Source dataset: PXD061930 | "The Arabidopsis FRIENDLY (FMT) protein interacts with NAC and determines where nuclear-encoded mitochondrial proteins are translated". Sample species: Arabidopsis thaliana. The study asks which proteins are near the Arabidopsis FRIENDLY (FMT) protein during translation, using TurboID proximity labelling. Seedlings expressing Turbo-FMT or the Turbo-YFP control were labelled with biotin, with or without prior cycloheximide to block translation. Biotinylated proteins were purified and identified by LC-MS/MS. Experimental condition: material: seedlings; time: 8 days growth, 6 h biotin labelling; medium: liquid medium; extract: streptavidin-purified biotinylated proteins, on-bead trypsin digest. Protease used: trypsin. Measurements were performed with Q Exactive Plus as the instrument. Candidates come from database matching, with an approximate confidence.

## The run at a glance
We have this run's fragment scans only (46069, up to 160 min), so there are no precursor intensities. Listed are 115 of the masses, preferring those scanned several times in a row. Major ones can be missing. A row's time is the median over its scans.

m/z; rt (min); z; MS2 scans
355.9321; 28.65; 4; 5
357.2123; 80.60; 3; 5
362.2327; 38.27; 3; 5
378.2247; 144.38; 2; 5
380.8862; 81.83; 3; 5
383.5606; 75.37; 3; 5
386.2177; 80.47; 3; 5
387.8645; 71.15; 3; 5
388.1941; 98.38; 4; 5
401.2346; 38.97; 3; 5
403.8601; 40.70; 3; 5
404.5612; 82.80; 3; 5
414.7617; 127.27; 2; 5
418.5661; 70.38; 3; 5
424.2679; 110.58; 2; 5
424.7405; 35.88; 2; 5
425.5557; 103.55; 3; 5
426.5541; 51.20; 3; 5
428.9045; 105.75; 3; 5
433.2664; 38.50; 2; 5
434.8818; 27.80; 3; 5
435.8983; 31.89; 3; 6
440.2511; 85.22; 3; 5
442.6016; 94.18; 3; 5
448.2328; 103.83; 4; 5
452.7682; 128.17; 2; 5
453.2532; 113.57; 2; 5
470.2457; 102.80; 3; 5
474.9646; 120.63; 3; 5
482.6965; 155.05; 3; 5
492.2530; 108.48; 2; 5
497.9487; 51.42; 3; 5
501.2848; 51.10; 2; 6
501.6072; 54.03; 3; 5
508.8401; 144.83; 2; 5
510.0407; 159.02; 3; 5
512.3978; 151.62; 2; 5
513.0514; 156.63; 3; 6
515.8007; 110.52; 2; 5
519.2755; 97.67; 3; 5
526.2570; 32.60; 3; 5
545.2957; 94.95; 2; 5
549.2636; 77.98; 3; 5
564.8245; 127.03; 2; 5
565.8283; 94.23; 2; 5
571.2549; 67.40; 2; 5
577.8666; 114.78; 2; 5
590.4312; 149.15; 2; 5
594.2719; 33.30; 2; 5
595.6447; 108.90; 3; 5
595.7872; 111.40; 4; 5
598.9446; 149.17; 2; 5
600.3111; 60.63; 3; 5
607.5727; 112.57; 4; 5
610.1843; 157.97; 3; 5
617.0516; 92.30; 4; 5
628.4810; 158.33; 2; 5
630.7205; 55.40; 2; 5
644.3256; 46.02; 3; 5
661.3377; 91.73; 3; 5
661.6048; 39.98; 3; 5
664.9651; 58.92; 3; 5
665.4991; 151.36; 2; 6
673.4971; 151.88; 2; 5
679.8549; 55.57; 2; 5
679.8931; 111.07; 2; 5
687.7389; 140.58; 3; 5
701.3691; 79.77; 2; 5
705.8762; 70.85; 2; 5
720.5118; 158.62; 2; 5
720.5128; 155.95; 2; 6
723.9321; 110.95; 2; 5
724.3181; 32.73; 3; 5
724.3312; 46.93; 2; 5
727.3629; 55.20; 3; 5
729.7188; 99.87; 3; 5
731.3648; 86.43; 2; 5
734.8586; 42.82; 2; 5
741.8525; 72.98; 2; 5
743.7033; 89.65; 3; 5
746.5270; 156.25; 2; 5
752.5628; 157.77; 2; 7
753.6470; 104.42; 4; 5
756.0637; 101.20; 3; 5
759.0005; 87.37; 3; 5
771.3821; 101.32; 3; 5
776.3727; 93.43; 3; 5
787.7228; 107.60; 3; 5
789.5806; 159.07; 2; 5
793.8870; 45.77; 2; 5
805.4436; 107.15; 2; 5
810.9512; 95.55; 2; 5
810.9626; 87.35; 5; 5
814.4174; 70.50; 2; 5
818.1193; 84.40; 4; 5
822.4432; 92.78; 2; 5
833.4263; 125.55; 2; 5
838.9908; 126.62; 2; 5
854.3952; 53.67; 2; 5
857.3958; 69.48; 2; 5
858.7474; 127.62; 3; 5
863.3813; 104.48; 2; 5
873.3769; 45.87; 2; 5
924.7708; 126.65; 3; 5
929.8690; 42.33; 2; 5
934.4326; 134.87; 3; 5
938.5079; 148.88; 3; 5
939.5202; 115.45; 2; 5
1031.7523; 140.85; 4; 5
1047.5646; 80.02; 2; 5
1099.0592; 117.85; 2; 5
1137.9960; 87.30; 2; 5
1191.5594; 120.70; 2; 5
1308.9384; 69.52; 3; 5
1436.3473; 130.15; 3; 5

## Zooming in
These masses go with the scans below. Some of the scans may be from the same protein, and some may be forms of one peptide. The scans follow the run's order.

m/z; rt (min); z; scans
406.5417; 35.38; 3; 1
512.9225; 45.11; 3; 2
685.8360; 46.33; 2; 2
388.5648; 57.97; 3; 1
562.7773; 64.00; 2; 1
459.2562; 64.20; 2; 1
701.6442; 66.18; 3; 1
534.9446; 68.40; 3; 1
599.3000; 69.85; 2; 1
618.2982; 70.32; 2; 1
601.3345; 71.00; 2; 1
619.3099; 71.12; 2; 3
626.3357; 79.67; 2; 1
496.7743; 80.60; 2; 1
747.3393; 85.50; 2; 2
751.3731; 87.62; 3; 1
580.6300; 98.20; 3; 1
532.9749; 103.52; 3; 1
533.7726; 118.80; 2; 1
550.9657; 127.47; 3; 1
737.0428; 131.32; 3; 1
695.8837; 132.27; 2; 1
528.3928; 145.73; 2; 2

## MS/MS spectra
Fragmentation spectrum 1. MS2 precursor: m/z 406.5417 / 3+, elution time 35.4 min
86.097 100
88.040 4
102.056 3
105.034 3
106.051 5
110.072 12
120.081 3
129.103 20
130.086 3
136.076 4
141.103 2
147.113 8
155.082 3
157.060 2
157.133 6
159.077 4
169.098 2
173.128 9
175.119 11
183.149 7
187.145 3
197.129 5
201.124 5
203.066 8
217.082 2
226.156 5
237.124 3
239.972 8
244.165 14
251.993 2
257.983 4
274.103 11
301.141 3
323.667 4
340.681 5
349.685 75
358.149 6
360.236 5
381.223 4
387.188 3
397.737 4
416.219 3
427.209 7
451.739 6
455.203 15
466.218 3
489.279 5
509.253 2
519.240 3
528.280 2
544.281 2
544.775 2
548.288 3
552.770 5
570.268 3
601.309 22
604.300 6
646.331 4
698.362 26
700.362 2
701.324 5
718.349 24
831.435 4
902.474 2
Interpreted peaks:
y1 175.119
y3 360.236
y4 489.279
y5 604.300
y6 718.349
y7 831.435
y7++ 416.219
y8 902.474
y8++ 451.739
y9++ 509.253
y10++ 552.770
b2 201.124
b4 387.188
y6-NH3 701.324
a2 173.128
int(SDA) 274.103
imm. L/I 86.097
imm. D 88.040
imm. E 102.056
Match: LSDAINDEGKR - secure

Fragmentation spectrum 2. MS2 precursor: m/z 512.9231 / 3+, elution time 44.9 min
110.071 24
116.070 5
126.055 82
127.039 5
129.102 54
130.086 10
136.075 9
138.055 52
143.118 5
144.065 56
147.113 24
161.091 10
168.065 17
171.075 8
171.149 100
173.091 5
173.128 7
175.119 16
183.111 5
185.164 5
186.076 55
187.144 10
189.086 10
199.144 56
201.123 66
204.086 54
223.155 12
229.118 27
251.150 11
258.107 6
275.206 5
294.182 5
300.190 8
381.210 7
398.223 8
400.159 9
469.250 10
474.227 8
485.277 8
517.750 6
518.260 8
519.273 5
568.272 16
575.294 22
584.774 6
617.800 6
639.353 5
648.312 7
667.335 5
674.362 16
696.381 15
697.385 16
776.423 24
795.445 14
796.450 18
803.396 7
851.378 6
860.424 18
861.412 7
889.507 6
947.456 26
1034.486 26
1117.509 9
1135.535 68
Interpreted peaks:
y1 147.113
y2 294.182
y3 381.210
y5 575.294
y6 674.362
y7 803.396
y8 860.424
y9 947.456
y9++ 474.227
y10 1034.486
y10++ 517.750
y11 1135.535
y11++ 568.272
y12++ 617.800
b2 199.144
b3 300.190
y1-H2O 129.102
y1-NH3 130.086
y11-H2O 1117.509
a2 171.149
oxonium HexNAc fragment 138.055
oxonium HexNAc fragment 144.065
oxonium HexNAc-2H2O 168.065
oxonium HexNAc-H2O 186.076
oxonium HexNAc 204.086
Y0++ 667.335
int(TS-CO) 161.091
int(TS-H2O) 171.075
int(VT-CO) 173.128
int(VT-H2O) 183.111
int(TS) 189.086
int(VT) 201.123
int(EV) 229.118
imm. H 110.071
Match: VVTSSGEVGHSFK plus O-linked sugar of composition HexNAc1 (+203.079 Da), site not determined - probable

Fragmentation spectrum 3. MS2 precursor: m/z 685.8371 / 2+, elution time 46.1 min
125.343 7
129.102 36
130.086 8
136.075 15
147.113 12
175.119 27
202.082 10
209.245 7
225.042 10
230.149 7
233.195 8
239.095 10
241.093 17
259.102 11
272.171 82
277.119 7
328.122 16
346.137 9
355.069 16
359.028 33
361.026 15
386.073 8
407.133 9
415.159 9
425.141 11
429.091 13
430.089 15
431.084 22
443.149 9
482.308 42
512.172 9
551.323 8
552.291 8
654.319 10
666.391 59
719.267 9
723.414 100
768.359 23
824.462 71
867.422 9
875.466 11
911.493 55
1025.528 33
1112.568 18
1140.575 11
Interpreted peaks:
y1 175.119
y2 272.171
y4 482.308
y6 666.391
y7 723.414
y8 824.462
y9 911.493
y10 1025.528
y11 1112.568
b3 202.082
b4 259.102
b5 346.137
b4-H2O 241.093
b5-H2O 328.122
b6-NH3 443.149
Match: GGSGSNSTGPSPLPR - secure

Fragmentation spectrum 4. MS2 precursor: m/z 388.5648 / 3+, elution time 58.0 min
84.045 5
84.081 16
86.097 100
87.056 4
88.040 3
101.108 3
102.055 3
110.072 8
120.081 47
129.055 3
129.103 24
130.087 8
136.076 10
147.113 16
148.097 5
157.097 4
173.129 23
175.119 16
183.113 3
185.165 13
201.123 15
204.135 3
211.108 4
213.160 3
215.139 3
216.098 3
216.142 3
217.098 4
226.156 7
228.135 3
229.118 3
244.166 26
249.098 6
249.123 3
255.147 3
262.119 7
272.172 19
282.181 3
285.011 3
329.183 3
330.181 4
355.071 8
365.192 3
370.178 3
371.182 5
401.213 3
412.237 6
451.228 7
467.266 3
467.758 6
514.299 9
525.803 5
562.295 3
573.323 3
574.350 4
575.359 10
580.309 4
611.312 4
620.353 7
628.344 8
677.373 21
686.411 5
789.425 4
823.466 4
Interpreted peaks:
y1 147.113
y2 244.166
y5 573.323
y6 686.411
y7 823.466
y7++ 412.237
y9++ 525.803
b2 213.160
y1-H2O 129.103
y1-NH3 130.087
y2-H2O 226.156
y8-H2O++ 467.266
y8-NH3++ 467.758
b7-H2O 789.425
a2 185.165
int(VQH) 365.192
imm. E-H2O 84.045
imm. K-NH3 84.081
imm. L/I 86.097
imm. K 101.108
imm. E 102.055
imm. H 110.072
Match: IVQHLESIPK - secure

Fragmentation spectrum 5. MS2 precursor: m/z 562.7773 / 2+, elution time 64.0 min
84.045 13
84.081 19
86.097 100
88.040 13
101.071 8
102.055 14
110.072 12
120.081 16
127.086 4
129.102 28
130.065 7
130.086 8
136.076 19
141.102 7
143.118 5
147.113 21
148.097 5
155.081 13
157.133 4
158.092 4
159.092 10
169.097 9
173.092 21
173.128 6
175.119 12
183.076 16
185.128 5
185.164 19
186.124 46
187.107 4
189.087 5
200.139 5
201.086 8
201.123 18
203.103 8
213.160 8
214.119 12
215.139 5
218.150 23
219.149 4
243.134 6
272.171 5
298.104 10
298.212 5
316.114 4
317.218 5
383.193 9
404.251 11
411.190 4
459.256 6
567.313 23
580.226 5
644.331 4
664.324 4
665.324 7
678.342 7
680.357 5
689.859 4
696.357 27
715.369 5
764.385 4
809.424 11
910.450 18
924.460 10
Interpreted peaks:
y1 147.113
y2 218.150
y3 317.218
y4 404.251
y5 567.313
y6 696.357
y8 924.460
b2 201.086
b3 316.114
y1-H2O 129.102
y1-NH3 130.086
y2-H2O 200.139
y2-NH3 201.123
y6-H2O 678.342
b2-H2O 183.076
b3-H2O 298.104
b4-H2O 411.190
a1 102.055
a2 173.092
int(SV-H2O) 169.097
int(SV) 187.107
int(LE-CO) 215.139
int(LE) 243.134
imm. E-H2O 84.045
imm. K-NH3 84.081
imm. L/I 86.097
imm. D 88.040
imm. Y 136.076
Match: EADLEYSVAK - secure

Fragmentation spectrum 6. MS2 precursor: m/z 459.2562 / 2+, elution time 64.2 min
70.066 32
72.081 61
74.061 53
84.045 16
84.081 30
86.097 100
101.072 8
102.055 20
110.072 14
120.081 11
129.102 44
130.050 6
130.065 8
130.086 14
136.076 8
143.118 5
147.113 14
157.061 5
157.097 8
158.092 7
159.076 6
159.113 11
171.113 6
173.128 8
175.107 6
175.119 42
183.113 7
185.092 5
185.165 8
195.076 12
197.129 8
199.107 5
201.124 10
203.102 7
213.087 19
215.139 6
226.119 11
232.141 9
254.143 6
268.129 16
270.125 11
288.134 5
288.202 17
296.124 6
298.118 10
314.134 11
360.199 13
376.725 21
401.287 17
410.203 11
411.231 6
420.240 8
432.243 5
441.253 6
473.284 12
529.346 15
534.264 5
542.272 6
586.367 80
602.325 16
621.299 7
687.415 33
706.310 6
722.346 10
Interpreted peaks:
y1 175.119
y2 288.202
y3 401.287
y4 529.346
y5 586.367
y6 687.415
b1 130.050
y1-NH3 158.092
b2-H2O 213.087
b3-H2O 314.134
a1 102.055
a2 203.102
imm. T 74.061
imm. Q-NH3 84.045
imm. L/I 86.097
imm. Q 101.072
Match: [Acetyl]-STTGQIIR - secure

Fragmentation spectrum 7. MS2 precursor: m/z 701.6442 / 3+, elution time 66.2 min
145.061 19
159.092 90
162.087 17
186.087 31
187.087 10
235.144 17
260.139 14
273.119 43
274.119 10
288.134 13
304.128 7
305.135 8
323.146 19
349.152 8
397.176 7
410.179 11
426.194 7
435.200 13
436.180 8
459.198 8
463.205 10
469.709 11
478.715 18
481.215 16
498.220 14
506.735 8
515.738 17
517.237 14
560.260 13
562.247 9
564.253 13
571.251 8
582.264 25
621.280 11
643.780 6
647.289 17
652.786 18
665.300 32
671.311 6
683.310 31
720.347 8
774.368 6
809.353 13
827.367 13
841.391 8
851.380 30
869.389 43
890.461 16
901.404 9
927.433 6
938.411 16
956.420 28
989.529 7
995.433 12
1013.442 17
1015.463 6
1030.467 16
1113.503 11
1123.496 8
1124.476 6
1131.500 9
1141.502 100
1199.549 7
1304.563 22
Interpreted peaks:
y6 774.368
y10 1131.500
b5 517.237
b7 671.311
b9 901.404
Match: RGSESPGTEAN[Deamidated]GNAYDFTTK - favoured

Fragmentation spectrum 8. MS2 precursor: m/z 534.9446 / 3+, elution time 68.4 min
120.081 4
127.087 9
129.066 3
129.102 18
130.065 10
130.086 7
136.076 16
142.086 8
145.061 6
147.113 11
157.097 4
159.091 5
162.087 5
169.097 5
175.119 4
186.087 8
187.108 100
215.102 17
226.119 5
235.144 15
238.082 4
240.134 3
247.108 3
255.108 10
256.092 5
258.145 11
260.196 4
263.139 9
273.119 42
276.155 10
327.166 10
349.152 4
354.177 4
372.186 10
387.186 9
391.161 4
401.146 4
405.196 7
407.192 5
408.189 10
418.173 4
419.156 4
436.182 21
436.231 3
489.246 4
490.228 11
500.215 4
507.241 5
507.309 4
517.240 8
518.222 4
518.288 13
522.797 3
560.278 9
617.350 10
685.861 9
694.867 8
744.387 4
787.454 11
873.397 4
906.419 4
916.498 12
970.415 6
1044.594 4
Interpreted peaks:
y1 147.113
y2 276.155
y3 405.196
y5 617.350
y7 787.454
y8 916.498
y9 1044.594
y9++ 522.797
y12++ 694.867
b2 215.102
b8 873.397
y1-H2O 129.102
y1-NH3 130.086
y2-H2O 258.145
y3-H2O 387.186
y12-H2O++ 685.861
a2 187.108
int(NKE-H2O) 354.177
int(NKE) 372.186
Match: DVETNKEGLVLEEK - secure

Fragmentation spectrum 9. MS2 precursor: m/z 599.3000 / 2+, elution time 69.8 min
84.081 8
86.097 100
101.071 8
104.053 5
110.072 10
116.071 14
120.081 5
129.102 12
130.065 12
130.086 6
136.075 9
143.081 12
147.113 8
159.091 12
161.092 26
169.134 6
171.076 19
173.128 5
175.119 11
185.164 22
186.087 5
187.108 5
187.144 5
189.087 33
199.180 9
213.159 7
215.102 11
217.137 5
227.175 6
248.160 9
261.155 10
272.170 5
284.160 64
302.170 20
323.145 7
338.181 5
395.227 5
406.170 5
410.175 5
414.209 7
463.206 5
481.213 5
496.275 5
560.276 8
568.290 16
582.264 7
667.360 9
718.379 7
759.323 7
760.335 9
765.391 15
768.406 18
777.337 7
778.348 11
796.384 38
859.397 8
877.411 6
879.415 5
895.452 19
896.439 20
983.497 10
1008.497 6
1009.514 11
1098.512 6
Interpreted peaks:
y1 175.119
y2 338.181
y4 568.290
y5 667.360
y6 768.406
y8 983.497
b2 215.102
a2 187.108
imm. Q 101.071
imm. M 104.053
imm. Y 136.075
Match: VDSQTVMVYR - probable

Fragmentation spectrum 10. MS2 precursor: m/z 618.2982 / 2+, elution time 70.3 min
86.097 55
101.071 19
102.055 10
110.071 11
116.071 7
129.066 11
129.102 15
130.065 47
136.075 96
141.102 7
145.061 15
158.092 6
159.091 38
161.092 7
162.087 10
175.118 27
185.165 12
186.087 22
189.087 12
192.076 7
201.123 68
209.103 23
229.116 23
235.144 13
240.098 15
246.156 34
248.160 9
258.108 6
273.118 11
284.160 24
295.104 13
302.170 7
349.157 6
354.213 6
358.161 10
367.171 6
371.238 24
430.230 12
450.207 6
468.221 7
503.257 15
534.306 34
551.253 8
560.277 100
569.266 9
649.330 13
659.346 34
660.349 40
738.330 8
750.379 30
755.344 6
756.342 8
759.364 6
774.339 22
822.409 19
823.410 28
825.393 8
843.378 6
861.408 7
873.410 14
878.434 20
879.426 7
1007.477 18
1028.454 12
Interpreted peaks:
y1 175.118
y3 371.238
y4 534.306
y5 649.330
y6 750.379
y7 878.434
y8 1007.477
b2 229.116
b3 358.161
y1-NH3 158.092
y3-NH3 354.213
y7-NH3 861.408
a2 201.123
imm. L/I 86.097
imm. Q 101.071
imm. E 102.055
imm. Y 136.075
Match: DLEQTDYPVR - secure

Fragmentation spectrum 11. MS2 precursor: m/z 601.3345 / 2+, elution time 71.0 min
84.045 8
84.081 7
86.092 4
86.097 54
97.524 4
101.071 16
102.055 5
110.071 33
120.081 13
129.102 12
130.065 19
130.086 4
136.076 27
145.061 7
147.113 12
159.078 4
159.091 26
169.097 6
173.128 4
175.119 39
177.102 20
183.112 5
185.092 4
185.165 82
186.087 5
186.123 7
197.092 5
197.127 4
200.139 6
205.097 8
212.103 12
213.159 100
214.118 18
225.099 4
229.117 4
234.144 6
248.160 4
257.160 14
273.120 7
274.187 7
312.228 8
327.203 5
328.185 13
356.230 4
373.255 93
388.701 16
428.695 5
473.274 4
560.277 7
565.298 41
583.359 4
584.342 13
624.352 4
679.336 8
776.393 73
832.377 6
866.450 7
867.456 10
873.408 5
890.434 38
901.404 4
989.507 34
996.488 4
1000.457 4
Interpreted peaks:
y1 147.113
y2 234.144
y5 565.298
y6 679.336
y7 776.393
y7++ 388.701
y8 890.434
y9 989.507
b2 213.159
b3 312.228
y1-H2O 129.102
y1-NH3 130.086
y8-NH3 873.408
a2 185.165
int(PS) 185.092
int(VN-CO) 186.123
int(NP) 212.103
int(VN) 214.118
int(LVN) 327.203
imm. K-NH3 84.081
imm. L/I 86.097
imm. F 120.081
Match: VLVNPNPSFSK - secure

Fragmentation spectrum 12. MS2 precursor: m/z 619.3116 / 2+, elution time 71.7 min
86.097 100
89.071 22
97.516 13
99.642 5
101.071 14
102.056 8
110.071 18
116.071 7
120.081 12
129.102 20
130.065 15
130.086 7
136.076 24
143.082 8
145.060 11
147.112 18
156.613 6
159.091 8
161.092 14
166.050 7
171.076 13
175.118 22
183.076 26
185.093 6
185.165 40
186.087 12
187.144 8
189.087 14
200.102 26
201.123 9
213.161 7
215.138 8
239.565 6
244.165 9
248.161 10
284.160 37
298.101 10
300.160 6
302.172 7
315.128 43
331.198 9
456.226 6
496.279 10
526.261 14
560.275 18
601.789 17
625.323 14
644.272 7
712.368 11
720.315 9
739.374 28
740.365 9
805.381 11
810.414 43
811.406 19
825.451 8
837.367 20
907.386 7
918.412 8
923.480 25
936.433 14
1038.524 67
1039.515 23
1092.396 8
Interpreted peaks:
y1 175.118
y4 526.261
y5 625.323
y6 739.374
y7 810.414
y8 923.480
y9 1038.524
b2 200.102
b3 315.128
b7 712.368
b2-NH3 183.076
b3-NH3 298.101
int(TS-CO) 161.092
int(TS-H2O) 171.076
int(AN) 186.087
int(TS) 189.087
int(VT) 201.123
imm. L/I 86.097
imm. Q 101.071
imm. Y 136.076
Match: AQDLANVTSYR - secure

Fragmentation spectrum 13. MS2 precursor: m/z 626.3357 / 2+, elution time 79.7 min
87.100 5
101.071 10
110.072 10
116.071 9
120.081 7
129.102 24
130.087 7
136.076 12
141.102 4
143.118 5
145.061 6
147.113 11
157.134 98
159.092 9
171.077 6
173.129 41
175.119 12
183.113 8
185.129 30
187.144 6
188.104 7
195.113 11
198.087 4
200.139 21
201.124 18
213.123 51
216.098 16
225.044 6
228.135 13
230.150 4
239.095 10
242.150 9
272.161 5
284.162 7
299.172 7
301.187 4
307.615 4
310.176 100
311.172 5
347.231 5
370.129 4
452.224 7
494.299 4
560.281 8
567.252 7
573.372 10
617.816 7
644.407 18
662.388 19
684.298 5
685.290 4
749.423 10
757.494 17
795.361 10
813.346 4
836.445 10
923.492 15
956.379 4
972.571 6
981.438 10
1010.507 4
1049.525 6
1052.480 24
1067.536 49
Interpreted peaks:
y1 147.113
y3 347.231
y4 494.299
y6 662.388
y7 749.423
y8 836.445
y9 923.492
y10 1010.507
y11 1067.536
b2 185.129
b3 242.150
y1-H2O 129.102
y1-NH3 130.087
y11-H2O 1049.525
b4-H2O 311.172
a2 157.134
precursor-NH3++ 617.816
imm. F 120.081
Match: AIGSSSSPAFSLK - secure

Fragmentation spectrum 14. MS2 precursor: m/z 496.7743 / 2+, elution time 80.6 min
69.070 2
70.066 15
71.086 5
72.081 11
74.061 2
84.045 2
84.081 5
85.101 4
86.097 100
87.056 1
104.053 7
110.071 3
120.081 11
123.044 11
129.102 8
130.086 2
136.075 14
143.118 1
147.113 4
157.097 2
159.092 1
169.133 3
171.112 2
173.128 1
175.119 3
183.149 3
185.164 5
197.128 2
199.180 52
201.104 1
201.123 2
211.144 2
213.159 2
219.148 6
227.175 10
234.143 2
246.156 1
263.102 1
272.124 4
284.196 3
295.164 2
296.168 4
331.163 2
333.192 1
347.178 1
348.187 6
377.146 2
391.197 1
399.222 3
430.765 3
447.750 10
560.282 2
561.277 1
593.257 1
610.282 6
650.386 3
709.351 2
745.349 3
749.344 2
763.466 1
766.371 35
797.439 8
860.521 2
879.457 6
Interpreted peaks:
y1 147.113
y2 234.143
y3 348.187
y5 610.282
y6 709.351
y7 766.371
y8 879.457
b2 227.175
b3 284.196
y1-H2O 129.102
y1-NH3 130.086
y3-NH3 331.163
y5-NH3 593.257
y7-NH3 749.344
a2 199.180
int(IG-CO) 143.118
int(GV) 157.097
int(IG) 171.112
int(DF) 263.102
int(GVD) 272.124
int(DFN) 377.146
imm. V 72.081
imm. K-NH3 84.081
imm. L/I 86.097
imm. N 87.056
imm. F 120.081
Match: IIGVDFNSK - secure

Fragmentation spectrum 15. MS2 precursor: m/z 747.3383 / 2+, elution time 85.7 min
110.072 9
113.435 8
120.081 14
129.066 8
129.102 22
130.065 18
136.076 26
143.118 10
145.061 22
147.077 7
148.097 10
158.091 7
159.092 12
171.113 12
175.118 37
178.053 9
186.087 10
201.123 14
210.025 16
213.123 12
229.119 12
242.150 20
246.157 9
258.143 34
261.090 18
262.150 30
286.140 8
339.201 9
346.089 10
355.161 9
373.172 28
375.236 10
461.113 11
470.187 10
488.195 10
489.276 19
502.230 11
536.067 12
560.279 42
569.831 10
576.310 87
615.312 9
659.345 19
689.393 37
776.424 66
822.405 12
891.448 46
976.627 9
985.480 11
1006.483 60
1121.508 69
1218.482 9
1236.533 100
Interpreted peaks:
y1 175.118
y2 262.150
y3 375.236
y4 489.276
y5 576.310
y6 689.393
y7 776.424
y8 891.448
y9 1006.483
y10 1121.508
y11 1236.533
b2 145.061
b3 258.143
b4 373.172
b5 488.195
y1-NH3 158.091
b4-H2O 355.161
b5-H2O 470.187
int(GL-CO) 143.118
int(GL) 171.113
int(SL) 201.123
int(LD) 229.119
int(GLD) 286.140
int(DDD) 346.089
int(DDDD) 461.113
Match: SGLDDDDSLSNLSR - secure

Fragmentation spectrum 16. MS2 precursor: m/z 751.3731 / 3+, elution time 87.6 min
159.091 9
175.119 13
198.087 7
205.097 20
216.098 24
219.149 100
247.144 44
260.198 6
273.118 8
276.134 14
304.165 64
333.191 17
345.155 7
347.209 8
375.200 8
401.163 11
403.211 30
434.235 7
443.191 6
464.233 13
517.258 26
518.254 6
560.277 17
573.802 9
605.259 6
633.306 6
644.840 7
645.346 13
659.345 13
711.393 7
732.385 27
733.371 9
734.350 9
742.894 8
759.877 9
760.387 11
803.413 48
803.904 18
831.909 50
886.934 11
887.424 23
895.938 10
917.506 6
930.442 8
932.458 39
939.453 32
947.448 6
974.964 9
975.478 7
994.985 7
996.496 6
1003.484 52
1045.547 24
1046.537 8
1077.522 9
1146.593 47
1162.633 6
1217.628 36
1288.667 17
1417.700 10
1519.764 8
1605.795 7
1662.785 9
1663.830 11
Interpreted peaks:
y1 175.119
y3 403.211
y4 517.258
y5 645.346
y6 732.385
y7 803.413
y8 932.458
y9 1045.547
y10 1146.593
y10++ 573.802
y11 1217.628
y12 1288.667
y12++ 644.840
y13 1417.700
y14++ 759.877
y15 1605.795
y16 1662.785
y16++ 831.909
y17++ 895.938
y18++ 939.453
y19++ 974.964
y20++ 1003.484
b2 247.144
b3 304.165
b4 375.200
b8 734.350
y17-H2O++ 886.934
y17-NH3++ 887.424
y18-H2O++ 930.442
y20-NH3++ 994.985
a2 219.149
a4 347.209
int(SQ-H2O) 198.087
int(FG) 205.097
int(SQ) 216.098
int(SQG) 273.118
int(FGA) 276.134
Match: VFGASQGSTEAATLEASKNPMR - secure

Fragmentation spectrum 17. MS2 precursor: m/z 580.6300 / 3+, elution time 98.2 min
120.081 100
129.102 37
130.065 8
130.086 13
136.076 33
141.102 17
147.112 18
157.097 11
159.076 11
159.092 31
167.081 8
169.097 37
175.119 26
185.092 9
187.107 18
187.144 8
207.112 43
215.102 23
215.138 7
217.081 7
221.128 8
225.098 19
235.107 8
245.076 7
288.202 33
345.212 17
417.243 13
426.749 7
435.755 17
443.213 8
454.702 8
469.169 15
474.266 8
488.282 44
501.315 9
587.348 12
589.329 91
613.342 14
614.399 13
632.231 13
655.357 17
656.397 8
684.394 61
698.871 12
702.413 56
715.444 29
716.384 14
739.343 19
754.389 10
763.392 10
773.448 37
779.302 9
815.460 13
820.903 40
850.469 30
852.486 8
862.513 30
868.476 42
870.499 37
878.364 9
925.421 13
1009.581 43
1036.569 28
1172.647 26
Interpreted peaks:
y1 147.112
y3 345.212
y4 501.315
y5 614.399
y6 715.444
y7 862.513
y8 1009.581
y9 1172.647
y10++ 655.357
y11++ 698.871
y12++ 763.392
y13++ 820.903
b2 215.102
b7 878.364
y1-H2O 129.102
y1-NH3 130.086
y12-H2O++ 754.389
a2 187.107
int(DESH) 469.169
imm. F 120.081
imm. Y 136.076
Match: VDESHYFFTLRPTK - secure

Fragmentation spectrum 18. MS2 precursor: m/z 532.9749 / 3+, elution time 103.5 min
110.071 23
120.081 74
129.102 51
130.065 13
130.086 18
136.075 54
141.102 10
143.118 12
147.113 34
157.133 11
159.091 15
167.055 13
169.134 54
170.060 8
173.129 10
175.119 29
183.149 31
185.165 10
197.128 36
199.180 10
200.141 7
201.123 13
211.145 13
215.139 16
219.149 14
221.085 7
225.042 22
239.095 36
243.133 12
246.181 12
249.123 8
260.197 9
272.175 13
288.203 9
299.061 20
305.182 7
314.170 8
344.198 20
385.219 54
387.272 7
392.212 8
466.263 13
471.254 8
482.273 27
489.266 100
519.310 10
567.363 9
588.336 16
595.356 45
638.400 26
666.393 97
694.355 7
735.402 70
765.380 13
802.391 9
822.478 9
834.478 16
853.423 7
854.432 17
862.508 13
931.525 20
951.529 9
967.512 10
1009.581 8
Interpreted peaks:
y1 147.113
y3 305.182
y4 392.212
y5 489.266
y6 588.336
y7 735.402
y8 834.478
y9 931.525
y9++ 466.263
b3 385.219
b4 482.273
b5 595.356
b6 666.393
b8 862.508
b9 1009.581
y1-H2O 129.102
y1-NH3 130.086
y2-H2O 200.141
y2-NH3 201.123
y5-H2O 471.254
a5 567.363
a6 638.400
int(PV-CO) 169.134
int(PL-CO) 183.149
int(PV) 197.128
int(PL) 211.145
int(PVF) 344.198
imm. F 120.081
Match: RLDPLAPVFVPSSAK - secure

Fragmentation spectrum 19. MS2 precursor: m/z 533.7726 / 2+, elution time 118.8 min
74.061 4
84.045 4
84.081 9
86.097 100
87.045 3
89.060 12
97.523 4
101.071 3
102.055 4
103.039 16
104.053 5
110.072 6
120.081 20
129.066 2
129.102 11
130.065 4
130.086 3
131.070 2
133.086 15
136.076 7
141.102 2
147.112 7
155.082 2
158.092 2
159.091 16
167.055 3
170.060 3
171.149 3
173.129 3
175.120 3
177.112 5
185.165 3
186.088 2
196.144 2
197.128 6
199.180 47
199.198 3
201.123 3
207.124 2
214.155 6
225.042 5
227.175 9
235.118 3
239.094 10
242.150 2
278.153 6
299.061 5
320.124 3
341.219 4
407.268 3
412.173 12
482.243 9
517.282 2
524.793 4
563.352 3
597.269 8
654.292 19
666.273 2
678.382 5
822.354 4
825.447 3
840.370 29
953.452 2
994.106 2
Interpreted peaks:
y1 147.112
y2 278.153
y4 482.243
y5 597.269
y6 654.292
y7 840.370
y8 953.452
b2 227.175
y1-H2O 129.102
y1-NH3 130.086
y7-NH3++ 412.173
a2 199.180
int(N[Deamidated]GF) 320.124
imm. K-NH3 84.081
imm. L/I 86.097
imm. M 104.053
imm. F 120.081
imm. W 159.091
Match: LIWGN[Deamidated]GFMK - secure

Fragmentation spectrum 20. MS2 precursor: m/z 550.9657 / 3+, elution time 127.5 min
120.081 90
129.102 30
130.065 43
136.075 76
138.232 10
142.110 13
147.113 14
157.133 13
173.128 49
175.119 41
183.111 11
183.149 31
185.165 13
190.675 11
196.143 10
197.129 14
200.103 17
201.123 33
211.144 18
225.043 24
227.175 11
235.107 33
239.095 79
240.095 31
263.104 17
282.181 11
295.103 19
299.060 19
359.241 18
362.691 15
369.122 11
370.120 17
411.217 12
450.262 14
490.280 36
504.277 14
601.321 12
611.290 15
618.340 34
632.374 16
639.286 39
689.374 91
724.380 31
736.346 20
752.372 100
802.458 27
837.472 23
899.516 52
Interpreted peaks:
y1 175.119
y3 359.241
y4 490.280
y5 618.340
y6 689.374
y7 802.458
y8 899.516
y8++ 450.262
b5 639.286
b6 752.372
y5-NH3 601.321
a5 611.290
a6 724.380
int(LP-CO) 183.149
int(AQ) 200.103
int(LP) 211.144
int(PIA) 282.181
imm. F 120.081
imm. Y 136.075
Match: FRDGYLPIAQMLAR - secure

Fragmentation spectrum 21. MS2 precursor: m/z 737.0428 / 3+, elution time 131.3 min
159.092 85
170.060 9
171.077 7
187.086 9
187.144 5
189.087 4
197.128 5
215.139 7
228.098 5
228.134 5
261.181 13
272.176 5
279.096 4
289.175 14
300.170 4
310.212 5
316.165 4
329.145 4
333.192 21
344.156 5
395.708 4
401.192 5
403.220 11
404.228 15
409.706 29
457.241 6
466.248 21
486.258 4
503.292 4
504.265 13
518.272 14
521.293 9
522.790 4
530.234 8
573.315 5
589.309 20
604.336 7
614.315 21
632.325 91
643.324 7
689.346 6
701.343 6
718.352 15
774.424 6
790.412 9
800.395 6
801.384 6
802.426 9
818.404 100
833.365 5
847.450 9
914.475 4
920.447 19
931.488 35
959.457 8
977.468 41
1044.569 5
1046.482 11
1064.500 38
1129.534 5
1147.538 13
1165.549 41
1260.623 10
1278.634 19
Interpreted peaks: -
Match: unassigned

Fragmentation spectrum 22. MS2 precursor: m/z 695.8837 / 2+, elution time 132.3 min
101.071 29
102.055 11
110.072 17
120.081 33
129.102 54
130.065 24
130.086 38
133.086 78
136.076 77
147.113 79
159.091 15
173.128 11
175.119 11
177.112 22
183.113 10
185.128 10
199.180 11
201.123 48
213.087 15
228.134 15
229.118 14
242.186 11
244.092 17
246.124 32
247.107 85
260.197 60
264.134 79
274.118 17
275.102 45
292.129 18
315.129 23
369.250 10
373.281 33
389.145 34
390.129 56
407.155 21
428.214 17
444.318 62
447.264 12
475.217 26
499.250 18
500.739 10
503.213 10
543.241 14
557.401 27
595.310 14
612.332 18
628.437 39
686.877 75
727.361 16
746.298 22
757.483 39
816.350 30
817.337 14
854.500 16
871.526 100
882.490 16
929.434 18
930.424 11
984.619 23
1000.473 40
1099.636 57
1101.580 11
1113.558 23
Interpreted peaks: -
Match: unknown

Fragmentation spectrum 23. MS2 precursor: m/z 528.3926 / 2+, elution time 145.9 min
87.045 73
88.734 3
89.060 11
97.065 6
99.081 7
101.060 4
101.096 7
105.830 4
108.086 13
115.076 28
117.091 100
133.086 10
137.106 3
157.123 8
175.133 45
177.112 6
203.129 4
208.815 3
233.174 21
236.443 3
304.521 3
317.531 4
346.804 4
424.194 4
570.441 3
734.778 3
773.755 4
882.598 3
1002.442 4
Interpreted peaks: -
Match: not identified

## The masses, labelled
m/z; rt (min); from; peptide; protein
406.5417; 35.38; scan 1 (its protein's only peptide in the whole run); LSDAINDEGKR; F23E12.80 (rests on one peptide)
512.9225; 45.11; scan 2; VVTSSGEVGHSFK, carrying O-linked sugar of composition HexNAc1 (+203.079 Da) at an undetermined site; hypothetical protein (A0A7G2DXT7)
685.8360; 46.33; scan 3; GGSGSNSTGPSPLPR; NAP1
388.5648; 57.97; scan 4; IVQHLESIPK; NAP1
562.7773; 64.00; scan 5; EADLEYSVAK; NAP1
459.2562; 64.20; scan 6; [Acetyl]-STTGQIIR; ADH1
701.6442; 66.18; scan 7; RGSESPGTEAN[Deamidated]GNAYDFTTK (uncertain); PP2AB2, if the peptide is right
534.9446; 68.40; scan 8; DVETNKEGLVLEEK; hypothetical protein (A0A7G2DXT7)
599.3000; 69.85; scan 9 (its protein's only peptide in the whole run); VDSQTVMVYR; PDR2 (rests on one peptide)
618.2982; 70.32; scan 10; DLEQTDYPVR; PP2AB2
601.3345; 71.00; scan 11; VLVNPNPSFSK; hypothetical protein (A0A7G2DXT7)
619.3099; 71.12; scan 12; AQDLANVTSYR; NAP1
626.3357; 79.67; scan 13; AIGSSSSPAFSLK; hypothetical protein (A0A7G2DXT7)
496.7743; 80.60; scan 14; IIGVDFNSK; ADH1
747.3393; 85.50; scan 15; SGLDDDDSLSNLSR; hypothetical protein (A0A7G2DXT7)
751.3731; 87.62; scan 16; VFGASQGSTEAATLEASKNPMR; PP2AB2
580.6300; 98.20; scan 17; VDESHYFFTLRPTK; ERD7
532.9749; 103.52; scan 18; RLDPLAPVFVPSSAK; hypothetical protein (A0A7G2DXT7)
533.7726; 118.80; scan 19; LIWGN[Deamidated]GFMK; ERD7
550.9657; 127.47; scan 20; FRDGYLPIAQMLAR; BAM1
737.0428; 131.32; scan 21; unknown; -
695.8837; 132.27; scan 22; unknown; -
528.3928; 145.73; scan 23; unknown; -

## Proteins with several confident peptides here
- Scans 2, 8, 11, 13, 15 and 18: 6 peptides of hypothetical protein (AT9943_LOCUS2790, A0A7G2DXT7). These scans cover residues 23-35, 60-87, 94-104, 278-292 and 327-339 of its 693 residues.
- Scans 3, 4, 5 and 12: 4 peptides of Protein NAP1 (NAP1, Q5S2C4). These scans cover residues 313-323, 423-432, 588-597 and 1396-1410 of its 1425 residues.
- Scans 6 and 14: 2 peptides of Alcohol dehydrogenase class-P (ADH1, P06525). These scans cover residues 2-9 and 222-230 of its 379 residues.
- Scans 10 and 16: 2 peptides of Serine/threonine protein phosphatase 2A 55 kDa regulatory subunit B beta isoform (PP2AB2, Q39247). These scans cover residues 77-86 and 413-434 of its 501 residues. Scan 7 may belong here too.
- Scans 17 and 19: 2 peptides of Protein EARLY-RESPONSIVE TO DEHYDRATION 7, chloroplastic (ERD7, O48832). These scans cover residues 131-144 and 280-288 of its 452 residues.